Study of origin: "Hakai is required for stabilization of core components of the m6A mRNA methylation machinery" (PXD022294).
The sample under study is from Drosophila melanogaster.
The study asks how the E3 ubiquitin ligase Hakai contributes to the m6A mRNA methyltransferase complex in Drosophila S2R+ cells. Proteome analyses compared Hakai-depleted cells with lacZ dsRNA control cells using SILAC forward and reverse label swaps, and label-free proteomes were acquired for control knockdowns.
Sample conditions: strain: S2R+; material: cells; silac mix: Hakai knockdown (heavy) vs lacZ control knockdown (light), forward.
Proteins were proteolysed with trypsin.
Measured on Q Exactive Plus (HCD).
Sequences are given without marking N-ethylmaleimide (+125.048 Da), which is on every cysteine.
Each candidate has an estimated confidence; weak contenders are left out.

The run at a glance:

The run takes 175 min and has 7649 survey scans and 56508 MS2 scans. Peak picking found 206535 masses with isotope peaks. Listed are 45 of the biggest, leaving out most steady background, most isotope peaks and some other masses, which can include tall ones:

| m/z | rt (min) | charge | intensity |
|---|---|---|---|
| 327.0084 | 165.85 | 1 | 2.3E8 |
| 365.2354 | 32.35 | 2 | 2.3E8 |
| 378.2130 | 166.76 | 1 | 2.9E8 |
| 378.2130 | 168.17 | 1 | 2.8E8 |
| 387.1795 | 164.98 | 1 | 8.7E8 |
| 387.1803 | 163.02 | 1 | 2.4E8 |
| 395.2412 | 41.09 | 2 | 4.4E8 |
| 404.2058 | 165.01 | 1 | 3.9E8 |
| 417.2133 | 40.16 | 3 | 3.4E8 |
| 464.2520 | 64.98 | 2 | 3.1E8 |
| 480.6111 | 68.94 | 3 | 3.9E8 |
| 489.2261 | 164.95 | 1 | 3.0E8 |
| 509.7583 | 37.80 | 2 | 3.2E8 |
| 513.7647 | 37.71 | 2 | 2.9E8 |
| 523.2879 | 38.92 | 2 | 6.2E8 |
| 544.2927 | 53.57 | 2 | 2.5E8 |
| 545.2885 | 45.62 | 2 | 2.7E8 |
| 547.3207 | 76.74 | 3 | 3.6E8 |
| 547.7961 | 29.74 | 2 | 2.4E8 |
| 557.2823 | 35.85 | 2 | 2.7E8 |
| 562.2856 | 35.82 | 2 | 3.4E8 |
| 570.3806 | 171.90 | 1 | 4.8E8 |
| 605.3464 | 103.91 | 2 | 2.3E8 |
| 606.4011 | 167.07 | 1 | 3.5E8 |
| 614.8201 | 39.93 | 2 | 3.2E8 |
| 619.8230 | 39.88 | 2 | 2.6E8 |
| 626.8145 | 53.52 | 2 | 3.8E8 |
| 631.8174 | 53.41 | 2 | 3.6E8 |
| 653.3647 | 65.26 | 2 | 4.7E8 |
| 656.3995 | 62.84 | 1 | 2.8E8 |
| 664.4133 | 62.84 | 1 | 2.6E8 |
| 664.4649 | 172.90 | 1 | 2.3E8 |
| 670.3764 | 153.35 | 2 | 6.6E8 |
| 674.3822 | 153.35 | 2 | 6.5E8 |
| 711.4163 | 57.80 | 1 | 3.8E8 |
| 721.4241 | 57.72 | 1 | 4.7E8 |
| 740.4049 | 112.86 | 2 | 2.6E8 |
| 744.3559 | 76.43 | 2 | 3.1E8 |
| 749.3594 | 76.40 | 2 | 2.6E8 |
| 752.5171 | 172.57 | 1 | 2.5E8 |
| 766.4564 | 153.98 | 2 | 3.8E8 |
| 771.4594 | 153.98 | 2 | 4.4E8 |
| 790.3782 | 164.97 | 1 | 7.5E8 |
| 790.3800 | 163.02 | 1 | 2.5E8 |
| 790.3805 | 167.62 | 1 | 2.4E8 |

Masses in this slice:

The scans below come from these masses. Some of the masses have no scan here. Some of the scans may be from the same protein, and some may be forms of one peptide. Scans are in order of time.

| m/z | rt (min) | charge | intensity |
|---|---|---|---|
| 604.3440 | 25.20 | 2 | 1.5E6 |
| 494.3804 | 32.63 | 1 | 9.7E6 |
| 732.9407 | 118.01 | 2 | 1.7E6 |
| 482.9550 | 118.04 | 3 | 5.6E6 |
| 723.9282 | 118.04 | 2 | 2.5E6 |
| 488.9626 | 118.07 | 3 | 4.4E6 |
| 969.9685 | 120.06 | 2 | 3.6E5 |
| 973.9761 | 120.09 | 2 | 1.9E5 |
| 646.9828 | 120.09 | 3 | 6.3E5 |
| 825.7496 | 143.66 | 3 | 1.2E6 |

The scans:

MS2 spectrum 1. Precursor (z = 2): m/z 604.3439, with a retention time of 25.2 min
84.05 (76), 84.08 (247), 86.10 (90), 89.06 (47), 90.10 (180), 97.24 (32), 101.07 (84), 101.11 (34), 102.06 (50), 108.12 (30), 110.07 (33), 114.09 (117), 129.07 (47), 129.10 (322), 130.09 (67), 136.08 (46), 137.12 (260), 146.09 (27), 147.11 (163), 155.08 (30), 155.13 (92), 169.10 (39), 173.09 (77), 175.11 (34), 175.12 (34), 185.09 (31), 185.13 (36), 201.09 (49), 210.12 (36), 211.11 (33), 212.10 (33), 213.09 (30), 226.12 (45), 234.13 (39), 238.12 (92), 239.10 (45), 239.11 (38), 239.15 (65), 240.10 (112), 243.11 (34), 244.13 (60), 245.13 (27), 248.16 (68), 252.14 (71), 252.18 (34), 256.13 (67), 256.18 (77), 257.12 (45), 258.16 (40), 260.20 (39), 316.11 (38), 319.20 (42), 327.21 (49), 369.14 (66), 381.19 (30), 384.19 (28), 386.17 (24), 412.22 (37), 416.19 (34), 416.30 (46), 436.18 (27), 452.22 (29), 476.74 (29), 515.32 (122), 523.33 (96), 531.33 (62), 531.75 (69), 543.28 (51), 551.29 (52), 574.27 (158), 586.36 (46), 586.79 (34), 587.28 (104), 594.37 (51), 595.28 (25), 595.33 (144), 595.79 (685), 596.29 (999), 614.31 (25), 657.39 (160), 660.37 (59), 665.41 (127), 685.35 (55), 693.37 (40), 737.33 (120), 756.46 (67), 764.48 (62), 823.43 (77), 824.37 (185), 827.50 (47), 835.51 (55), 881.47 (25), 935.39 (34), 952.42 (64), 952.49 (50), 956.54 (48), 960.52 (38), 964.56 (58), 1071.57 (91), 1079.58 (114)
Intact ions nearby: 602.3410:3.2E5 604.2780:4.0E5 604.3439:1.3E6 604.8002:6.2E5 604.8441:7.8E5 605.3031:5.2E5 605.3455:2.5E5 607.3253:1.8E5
Interpretation: not identified

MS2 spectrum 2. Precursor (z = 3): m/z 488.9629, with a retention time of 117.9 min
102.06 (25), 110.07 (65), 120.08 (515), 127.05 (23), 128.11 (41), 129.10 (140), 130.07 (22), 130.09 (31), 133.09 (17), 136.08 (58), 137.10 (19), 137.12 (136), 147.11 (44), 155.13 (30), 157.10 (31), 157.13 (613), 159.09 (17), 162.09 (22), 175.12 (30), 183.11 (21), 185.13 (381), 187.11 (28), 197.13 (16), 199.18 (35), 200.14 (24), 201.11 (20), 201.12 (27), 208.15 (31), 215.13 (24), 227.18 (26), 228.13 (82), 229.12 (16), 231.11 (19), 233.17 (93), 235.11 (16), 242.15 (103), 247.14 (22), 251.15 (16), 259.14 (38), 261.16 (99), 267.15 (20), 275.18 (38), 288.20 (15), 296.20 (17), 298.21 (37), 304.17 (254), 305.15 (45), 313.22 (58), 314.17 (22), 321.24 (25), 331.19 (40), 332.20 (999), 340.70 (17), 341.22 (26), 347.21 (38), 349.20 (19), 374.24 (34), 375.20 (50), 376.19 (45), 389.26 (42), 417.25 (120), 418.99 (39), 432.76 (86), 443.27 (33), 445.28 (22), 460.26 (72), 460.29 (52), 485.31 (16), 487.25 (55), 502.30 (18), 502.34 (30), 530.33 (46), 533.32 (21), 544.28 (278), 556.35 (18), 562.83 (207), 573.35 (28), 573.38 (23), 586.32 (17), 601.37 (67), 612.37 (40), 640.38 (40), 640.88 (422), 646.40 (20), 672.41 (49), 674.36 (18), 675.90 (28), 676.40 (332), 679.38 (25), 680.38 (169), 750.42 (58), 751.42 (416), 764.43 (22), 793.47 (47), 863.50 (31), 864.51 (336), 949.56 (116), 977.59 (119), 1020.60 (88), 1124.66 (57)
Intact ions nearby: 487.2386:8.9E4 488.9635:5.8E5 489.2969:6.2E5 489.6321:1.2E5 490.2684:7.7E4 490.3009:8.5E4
Interpretation: LAGVFLLAK[+8.0142]PDFR[+10.0083]
Confidence: firm, 99%
Next best: none close
From: Organic cation transporter protein (Orct, Q9VCA2) (or a close relative)
Ion assignments: 120.08 (Imm-F), 129.10 (GV-CO internal), 157.10 (GV internal), 157.13 (a2+), 185.13 (b2+), 199.18 (LL-CO internal), 208.15 (AK[+8.0142] internal), 227.18 (LL internal), 228.13 (AGV internal), 233.17 (FL-CO internal), 242.15 (b3+), 247.14 (VF internal), 261.16 (FL internal), 298.21 (LLA internal), 304.17 (GVF internal), 313.22 (a4+), 321.24 (LAK[+8.0142] internal), 332.20 (y2+), 340.70 (y5++), 341.22 (b4+), 349.20 (K[+8.0142]PD internal), 374.24 (FLL internal), 375.20 (AGVF internal), 417.25 (GVFL internal), 432.76 (y7++), 445.28 (FLLA internal), 544.28 (y4+), 562.83 (y9++), 573.38 (a6+), 601.37 (b6+), 612.37 (y10++), 640.88 (b12++), 676.40 (y12++), 680.38 (y5+), 751.42 (y6+), 864.51 (y7+), 977.59 (y8+), 1124.66 (y9+)

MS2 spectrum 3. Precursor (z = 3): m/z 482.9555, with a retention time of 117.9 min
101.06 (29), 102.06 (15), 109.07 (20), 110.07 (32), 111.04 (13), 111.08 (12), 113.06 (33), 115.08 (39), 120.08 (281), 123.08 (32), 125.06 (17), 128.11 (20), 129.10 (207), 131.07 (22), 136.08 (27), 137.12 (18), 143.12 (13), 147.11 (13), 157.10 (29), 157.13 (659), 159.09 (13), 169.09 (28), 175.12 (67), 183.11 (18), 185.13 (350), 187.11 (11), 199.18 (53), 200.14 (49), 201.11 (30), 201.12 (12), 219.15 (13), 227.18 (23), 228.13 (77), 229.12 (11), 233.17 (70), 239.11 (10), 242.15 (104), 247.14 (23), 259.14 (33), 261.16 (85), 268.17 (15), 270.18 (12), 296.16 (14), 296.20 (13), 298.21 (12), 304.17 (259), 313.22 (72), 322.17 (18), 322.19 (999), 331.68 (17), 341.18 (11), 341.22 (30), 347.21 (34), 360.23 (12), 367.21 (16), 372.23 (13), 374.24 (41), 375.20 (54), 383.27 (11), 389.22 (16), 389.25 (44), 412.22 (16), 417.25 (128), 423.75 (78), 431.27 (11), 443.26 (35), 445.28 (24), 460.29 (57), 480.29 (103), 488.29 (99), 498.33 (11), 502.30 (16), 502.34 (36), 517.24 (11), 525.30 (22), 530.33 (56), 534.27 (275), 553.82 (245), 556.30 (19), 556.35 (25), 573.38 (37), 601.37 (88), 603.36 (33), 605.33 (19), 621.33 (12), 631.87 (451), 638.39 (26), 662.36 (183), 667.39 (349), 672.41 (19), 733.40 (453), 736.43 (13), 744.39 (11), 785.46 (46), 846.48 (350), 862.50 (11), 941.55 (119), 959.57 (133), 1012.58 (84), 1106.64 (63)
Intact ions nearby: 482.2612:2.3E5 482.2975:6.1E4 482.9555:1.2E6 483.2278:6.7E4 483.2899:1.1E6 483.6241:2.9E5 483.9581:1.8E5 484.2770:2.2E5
Against scan 2, the neutral mass is about 18.02 Da lighter. Recurring here: that scan's b2+, b3+, b4+ and b6+. Moved by the same mass, divided by the ion's charge: scan 2's y5+ to 662.36, y5++ to 331.68, y6+ to 733.40, y7+ to 846.48, y7++ to 423.75.
Interpretation: LAGVFLLAKPDFR
Confidence: firm, 99%
Next best: none close
From: Organic cation transporter protein (Orct, Q9VCA2) (or a close relative)
Ion assignments: 120.08 (Imm-F), 129.10 (GV-CO internal), 157.10 (GV internal), 157.13 (a2+), 175.12 (y1+), 185.13 (b2+), 199.18 (LL-CO internal), 200.14 (AK internal), 219.15 (VF-CO internal), 227.18 (LL internal), 228.13 (AGV internal), 233.17 (FL-CO internal), 242.15 (b3+), 247.14 (VF internal), 261.16 (FL internal), 298.21 (LLA internal), 304.17 (GVF internal), 313.22 (a4+), 322.19 (y2+), 331.68 (y5++), 341.18 (KPD internal), 341.22 (b4+), 360.23 (VFL internal), 367.21 (y6++), 374.24 (FLL internal), 375.20 (AGVF internal), 412.22 (AKPD internal), 417.25 (GVFL internal), 423.75 (y7++), 445.28 (FLLA internal), 460.29 (a5+), 480.29 (y8++), 488.29 (b5+), 517.24 (y4-NH3+), 534.27 (y4+), 553.82 (y9++), 573.38 (a6+), 601.37 (b6+), 603.36 (y10++), 631.87 (y11++), 662.36 (y5+), 667.39 (y12++), 733.40 (y6+), 846.48 (y7+), 959.57 (y8+), 1106.64 (y9+)

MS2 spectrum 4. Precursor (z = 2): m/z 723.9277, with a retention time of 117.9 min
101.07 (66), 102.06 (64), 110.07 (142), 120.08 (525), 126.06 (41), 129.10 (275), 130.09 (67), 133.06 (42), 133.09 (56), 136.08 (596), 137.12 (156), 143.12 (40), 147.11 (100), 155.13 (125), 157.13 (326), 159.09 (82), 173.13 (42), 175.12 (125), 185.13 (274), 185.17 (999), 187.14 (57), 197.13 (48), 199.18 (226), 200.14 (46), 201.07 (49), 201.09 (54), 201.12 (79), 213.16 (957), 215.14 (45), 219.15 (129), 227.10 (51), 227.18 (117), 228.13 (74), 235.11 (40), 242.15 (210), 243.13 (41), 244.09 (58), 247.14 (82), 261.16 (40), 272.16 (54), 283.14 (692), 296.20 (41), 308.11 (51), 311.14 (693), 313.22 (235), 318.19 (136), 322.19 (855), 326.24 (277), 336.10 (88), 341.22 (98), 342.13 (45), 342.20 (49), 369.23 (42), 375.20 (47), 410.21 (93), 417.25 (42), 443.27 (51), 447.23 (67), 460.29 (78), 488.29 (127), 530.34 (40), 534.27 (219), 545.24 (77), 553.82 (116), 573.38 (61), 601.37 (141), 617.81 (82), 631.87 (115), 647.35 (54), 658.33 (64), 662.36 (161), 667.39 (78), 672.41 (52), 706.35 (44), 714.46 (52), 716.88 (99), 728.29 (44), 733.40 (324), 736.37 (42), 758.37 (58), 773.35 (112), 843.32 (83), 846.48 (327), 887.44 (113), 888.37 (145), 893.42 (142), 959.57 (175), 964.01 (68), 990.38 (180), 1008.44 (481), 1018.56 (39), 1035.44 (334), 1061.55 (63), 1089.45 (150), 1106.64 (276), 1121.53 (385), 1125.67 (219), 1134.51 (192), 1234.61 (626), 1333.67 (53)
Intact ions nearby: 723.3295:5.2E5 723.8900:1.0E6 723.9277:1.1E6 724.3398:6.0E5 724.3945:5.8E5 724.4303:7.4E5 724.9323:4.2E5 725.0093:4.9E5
The same neutral mass as scan 3, at another charge and at about the same time. Shared peaks include scan 3's y5+, y6+, y7+, y8+, y9+, y9++, y11++ and y12++.
Interpretation: LAGVFLLAKPDFR
Confidence: firm, 99%
Next best: none close
From: Organic cation transporter protein (Orct, Q9VCA2) (or a close relative)
Ion assignments: 120.08 (Imm-F), 157.13 (a2+), 175.12 (y1+), 185.13 (b2+), 228.13 (AGV internal), 242.15 (b3+), 313.22 (a4+), 322.19 (y2+), 341.22 (b4+), 375.20 (AGVF internal), 417.25 (GVFL internal), 460.29 (a5+), 488.29 (b5+), 534.27 (y4+), 553.82 (y9++), 573.38 (a6+), 601.37 (b6+), 631.87 (y11++), 662.36 (y5+), 667.39 (y12++), 714.46 (b7+), 733.40 (y6+), 846.48 (y7+), 959.57 (y8+), 1106.64 (y9+), 1125.67 (b11+)

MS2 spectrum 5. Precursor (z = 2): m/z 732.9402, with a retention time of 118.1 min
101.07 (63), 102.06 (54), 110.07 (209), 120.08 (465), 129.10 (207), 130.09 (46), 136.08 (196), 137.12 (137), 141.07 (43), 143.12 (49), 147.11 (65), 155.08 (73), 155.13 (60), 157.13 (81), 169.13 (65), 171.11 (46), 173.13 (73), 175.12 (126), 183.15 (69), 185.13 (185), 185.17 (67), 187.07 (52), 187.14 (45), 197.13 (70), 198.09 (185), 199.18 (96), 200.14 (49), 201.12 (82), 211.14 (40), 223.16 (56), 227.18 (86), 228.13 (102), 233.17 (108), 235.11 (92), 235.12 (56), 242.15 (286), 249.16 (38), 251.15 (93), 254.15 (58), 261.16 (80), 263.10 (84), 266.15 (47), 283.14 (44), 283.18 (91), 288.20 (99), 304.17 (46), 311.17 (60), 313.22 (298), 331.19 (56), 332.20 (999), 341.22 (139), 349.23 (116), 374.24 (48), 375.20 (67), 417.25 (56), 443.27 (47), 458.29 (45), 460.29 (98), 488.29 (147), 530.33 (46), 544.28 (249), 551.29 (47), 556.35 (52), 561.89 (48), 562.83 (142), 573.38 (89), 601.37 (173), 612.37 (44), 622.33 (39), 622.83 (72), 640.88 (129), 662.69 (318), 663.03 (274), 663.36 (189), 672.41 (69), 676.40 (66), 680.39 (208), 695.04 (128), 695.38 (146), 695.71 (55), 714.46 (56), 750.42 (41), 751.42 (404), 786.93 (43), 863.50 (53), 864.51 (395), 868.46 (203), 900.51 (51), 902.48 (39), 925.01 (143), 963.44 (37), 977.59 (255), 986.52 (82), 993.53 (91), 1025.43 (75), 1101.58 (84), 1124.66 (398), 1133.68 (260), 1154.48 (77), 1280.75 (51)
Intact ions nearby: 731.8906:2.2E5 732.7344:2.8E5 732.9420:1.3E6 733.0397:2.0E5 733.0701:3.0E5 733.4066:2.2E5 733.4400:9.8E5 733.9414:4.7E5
The same neutral mass as scan 2, at another charge and at about the same time. Shared peaks include that scan's y5+, y6+, y7+, y8+, y9+, y9++, y10++ and y12++.
Interpretation: LAGVFLLAK[+8.0142]PDFR[+10.0083]
Confidence: firm, 99%
Next best: none close
From: Organic cation transporter protein (Orct, Q9VCA2) (or a close relative)
Ion assignments: 120.08 (Imm-F), 157.13 (a2+), 185.13 (b2+), 199.18 (LL-CO internal), 227.18 (LL internal), 228.13 (AGV internal), 233.17 (FL-CO internal), 235.11 (DF-CO internal), 242.15 (b3+), 261.16 (FL internal), 263.10 (DF internal), 304.17 (GVF internal), 313.22 (a4+), 332.20 (y2+), 341.22 (b4+), 374.24 (FLL internal), 375.20 (AGVF internal), 417.25 (GVFL internal), 460.29 (a5+), 488.29 (b5+), 544.28 (y4+), 562.83 (y9++), 573.38 (a6+), 601.37 (b6+), 612.37 (y10++), 640.88 (b12++), 663.36 (y5-NH3+), 676.40 (y12++), 680.39 (y5+), 714.46 (b7+), 751.42 (y6+), 864.51 (y7+), 977.59 (y8+), 1124.66 (y9+), 1133.68 (b11+), 1280.75 (b12+)

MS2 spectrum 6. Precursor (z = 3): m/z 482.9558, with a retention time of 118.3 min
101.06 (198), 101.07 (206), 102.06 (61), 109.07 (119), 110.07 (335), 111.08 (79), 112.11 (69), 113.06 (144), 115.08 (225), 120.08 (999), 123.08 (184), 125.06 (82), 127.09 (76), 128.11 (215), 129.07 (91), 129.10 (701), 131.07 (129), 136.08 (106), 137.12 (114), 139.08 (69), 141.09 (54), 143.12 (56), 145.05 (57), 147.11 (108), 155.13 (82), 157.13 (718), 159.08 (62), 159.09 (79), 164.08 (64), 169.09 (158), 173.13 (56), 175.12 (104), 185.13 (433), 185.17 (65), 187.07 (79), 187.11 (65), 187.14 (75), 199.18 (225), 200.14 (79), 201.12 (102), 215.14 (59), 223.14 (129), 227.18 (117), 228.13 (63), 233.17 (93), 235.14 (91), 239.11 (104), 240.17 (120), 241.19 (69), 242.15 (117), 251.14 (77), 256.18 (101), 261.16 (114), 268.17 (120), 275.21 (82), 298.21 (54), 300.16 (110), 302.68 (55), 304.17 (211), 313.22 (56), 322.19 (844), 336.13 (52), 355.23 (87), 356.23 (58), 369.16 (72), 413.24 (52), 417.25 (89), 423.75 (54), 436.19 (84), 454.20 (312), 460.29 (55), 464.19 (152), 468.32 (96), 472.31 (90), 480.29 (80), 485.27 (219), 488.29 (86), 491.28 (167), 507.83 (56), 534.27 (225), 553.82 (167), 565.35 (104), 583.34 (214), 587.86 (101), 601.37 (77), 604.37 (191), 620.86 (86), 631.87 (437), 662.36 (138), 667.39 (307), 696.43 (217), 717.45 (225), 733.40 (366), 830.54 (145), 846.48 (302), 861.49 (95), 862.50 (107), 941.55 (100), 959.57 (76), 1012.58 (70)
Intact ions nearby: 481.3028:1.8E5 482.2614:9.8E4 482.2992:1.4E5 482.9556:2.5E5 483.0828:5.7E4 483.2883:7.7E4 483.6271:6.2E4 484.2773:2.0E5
Same precursor as scan 3 and at about the same time. Shared peaks include that scan's y6+, y7+, y7++, y8+, y8++, y9++, y11++ and y12++.
Interpretation: LAGVFLLAKPDFR
Confidence: firm, 99%
Next best: none close
From: Organic cation transporter protein (Orct, Q9VCA2) (or a close relative)
Ion assignments: 120.08 (Imm-F), 157.13 (a2+), 175.12 (y1+), 185.13 (b2+), 228.13 (AGV internal), 242.15 (b3+), 298.21 (LLA internal), 304.17 (GVF internal), 313.22 (LAK internal), 322.19 (y2+), 417.25 (GVFL internal), 423.75 (y7++), 460.29 (a5+), 480.29 (y8++), 488.29 (b5+), 534.27 (y4+), 553.82 (y9++), 601.37 (b6+), 631.87 (y11++), 662.36 (y5+), 667.39 (y12++), 733.40 (y6+), 846.48 (y7+), 959.57 (y8+)

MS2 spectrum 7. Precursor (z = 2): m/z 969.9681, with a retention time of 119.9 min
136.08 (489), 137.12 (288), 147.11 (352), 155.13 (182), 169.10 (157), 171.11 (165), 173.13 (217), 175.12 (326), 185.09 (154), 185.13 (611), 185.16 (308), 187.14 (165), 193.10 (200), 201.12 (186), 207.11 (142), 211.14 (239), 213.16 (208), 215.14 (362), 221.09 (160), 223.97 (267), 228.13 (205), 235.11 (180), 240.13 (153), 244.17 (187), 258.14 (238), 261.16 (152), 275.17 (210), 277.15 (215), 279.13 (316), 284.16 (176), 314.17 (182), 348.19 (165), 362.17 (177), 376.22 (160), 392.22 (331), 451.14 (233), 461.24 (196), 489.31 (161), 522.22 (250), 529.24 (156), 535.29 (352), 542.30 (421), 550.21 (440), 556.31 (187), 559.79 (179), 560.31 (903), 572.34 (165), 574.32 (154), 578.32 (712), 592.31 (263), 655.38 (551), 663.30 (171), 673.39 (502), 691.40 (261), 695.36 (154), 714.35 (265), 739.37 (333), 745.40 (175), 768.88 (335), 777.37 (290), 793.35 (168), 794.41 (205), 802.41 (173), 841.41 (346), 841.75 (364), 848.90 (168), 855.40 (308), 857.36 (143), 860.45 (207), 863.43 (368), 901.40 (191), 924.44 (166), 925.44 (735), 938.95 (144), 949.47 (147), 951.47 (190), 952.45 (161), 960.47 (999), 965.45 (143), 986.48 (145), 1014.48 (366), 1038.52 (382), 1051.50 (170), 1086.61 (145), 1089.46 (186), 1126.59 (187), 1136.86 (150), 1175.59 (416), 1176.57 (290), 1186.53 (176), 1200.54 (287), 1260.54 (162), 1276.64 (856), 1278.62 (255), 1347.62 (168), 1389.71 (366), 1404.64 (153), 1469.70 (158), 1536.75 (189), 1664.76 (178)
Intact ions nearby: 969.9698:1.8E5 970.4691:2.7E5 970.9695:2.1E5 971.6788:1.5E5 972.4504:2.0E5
Interpretation: GYDDVITHLGEFGPYQK
Confidence: firm, 99%
Next best: none close
From: Organic cation transporter protein (Orct, Q9VCA2)
Ion assignments: 136.08 (Imm-Y), 147.11 (y1+), 193.10 (a2+), 221.09 (b2+), 258.14 (y2-NH3+), 275.17 (y2+), 451.14 (b4+), 522.22 (a5+), 535.29 (y4+), 550.21 (b5+), 592.31 (y5+), 663.30 (b6+), 695.36 (y12++), 739.37 (y6+), 802.41 (y14++), 901.40 (b8+), 925.44 (y8+), 1014.48 (b9+), 1038.52 (y9+), 1175.59 (y10+), 1200.54 (b11+), 1276.64 (y11+), 1347.62 (b12+), 1389.71 (y12+), 1404.64 (b13+), 1664.76 (b15+)

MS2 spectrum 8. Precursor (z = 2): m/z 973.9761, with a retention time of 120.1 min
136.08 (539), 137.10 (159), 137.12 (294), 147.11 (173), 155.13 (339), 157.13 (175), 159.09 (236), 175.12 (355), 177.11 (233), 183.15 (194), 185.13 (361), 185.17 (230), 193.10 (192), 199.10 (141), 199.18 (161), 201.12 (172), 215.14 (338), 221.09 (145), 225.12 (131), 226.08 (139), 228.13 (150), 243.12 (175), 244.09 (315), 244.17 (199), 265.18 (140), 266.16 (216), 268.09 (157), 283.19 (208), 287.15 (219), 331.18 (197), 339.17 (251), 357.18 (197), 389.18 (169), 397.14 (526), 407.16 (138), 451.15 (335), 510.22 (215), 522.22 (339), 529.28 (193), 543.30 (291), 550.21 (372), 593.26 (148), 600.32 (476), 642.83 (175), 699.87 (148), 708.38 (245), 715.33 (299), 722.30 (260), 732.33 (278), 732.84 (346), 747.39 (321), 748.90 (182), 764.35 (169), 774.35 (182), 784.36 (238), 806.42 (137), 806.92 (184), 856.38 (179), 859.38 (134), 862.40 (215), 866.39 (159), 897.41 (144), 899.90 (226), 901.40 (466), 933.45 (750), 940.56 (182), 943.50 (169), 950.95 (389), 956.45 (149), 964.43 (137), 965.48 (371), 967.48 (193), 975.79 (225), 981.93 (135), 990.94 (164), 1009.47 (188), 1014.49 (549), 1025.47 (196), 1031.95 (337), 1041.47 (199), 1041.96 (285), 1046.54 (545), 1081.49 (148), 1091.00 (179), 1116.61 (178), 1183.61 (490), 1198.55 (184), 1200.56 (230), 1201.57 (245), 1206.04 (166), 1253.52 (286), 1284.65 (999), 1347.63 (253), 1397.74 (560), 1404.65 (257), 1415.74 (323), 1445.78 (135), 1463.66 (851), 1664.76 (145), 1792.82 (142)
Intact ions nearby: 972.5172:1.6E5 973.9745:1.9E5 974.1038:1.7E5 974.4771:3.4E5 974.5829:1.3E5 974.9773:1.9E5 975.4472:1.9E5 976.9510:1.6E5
Relative to scan 7, the neutral mass is about 8.02 Da heavier. Shared peaks include that scan's b4+, b5+, b8+, b9+, b11+, b12+, b13+ and b15+. Moved by the same mass: that scan's y1+ to 155.13, y2+ to 283.19, y4+ to 543.30, y5+ to 600.32, y6+ to 747.39.
Interpretation: GYDDVITHLGEFGPYQK[+8.0142]
Confidence: firm, 99%
Next best: none close
From: Organic cation transporter protein (Orct, Q9VCA2)
Ion assignments: 136.08 (Imm-Y), 137.12 (y1-H2O+), 155.13 (y1+), 193.10 (a2+), 221.09 (b2+), 265.18 (y2-H2O+), 266.16 (y2-NH3+), 283.19 (y2+), 389.18 (PYQ internal), 451.15 (b4+), 522.22 (a5+), 543.30 (y4+), 550.21 (b5+), 600.32 (y5+), 642.83 (y11++), 747.39 (y6+), 748.90 (y13++), 764.35 (b7+), 806.42 (y14++), 806.92 (y14++ isotope), 901.40 (b8+), 933.45 (y8+), 1014.49 (b9+), 1046.54 (y9+), 1183.61 (y10+), 1200.56 (b11+), 1201.57 (b11+ isotope), 1284.65 (y11+), 1347.63 (b12+), 1397.74 (y12+), 1404.65 (b13+), 1664.76 (b15+), 1792.82 (b16+)

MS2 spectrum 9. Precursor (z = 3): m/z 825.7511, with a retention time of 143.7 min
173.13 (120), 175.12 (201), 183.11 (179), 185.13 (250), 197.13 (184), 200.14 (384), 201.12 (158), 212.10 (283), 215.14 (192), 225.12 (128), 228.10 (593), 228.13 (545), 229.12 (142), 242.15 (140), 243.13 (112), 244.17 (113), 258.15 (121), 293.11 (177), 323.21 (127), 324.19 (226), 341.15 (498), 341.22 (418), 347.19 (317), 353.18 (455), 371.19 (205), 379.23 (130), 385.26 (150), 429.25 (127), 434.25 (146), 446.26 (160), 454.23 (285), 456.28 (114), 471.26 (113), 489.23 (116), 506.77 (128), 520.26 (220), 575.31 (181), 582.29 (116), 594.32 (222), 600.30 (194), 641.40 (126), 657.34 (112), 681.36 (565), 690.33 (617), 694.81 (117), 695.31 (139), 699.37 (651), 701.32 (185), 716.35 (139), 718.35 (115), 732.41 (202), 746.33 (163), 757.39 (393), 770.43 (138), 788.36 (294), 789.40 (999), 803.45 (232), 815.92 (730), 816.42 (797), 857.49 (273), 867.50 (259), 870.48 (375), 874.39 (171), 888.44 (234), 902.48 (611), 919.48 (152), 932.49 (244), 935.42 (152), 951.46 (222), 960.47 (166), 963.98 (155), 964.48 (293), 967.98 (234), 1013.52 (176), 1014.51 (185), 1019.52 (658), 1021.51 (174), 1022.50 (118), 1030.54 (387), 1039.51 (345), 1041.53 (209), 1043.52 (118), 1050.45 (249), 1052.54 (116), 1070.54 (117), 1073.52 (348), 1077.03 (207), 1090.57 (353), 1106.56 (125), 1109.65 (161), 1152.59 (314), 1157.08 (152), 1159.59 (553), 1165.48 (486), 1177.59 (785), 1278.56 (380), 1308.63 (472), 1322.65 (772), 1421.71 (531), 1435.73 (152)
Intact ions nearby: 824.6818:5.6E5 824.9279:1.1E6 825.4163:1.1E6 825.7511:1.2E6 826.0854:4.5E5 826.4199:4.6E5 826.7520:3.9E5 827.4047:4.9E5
Interpretation: ENKVEVPNEIYEQLVDEVAEK picked at isotope +1
Confidence: firm, 99%
Next best: none close
From: Organic cation transporter protein (Orct, Q9VCA2)
Ion assignments: 258.15 (y2-H2O+), 341.15 (PNE internal), 341.22 (QLV internal), 347.19 (y3+), 353.18 (EQL-H2O internal), 371.19 (EQL internal), 446.26 (y4+), 454.23 (b4-NH3+), 456.28 (KVEV internal), 471.26 (b4+), 506.77 (y9-H2O++), 520.26 (b9++), 575.31 (y5+), 582.29 (b5-H2O+), 600.30 (b5+), 681.36 (b6-H2O+), 690.33 (y6+), 699.37 (b6+), 746.33 (PNEIYE internal), 789.40 (y7+), 888.44 (y15++), 902.48 (y8+), 1013.52 (y9-NH3+), 1021.51 (b9-H2O+), 1030.54 (y9+), 1039.51 (b9+), 1043.52 (y18-NH3++), 1152.59 (b10+), 1159.59 (y10+), 1322.65 (y11+), 1435.73 (y12+)

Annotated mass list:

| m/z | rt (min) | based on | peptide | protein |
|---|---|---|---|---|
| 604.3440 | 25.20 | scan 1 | not assigned | - |
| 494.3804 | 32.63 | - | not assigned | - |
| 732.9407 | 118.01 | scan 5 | LAGVFLLAK[+8.0142]PDFR[+10.0083] | Orct (or a close relative) |
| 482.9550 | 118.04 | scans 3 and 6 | LAGVFLLAKPDFR | Orct (or a close relative) |
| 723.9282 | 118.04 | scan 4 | LAGVFLLAKPDFR | Orct (or a close relative) |
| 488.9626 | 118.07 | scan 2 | LAGVFLLAK[+8.0142]PDFR[+10.0083] | Orct (or a close relative) |
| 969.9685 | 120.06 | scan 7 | GYDDVITHLGEFGPYQK | Orct |
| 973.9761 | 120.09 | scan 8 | GYDDVITHLGEFGPYQK[+8.0142] | Orct |
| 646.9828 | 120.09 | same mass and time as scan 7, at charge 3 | GYDDVITHLGEFGPYQK | Orct |
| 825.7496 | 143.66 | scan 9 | ENKVEVPNEIYEQLVDEVAEK picked at isotope +1 | Orct |

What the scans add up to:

- Scans 2, 3, 4, 5, 6, 7, 8 and 9: 3 peptides of Organic cation transporter protein (Orct, Q9VCA2). These scans cover residues 2-18, 36-48 and 290-310 of its 548 residues. 1 of the peptides could also come from a close relative.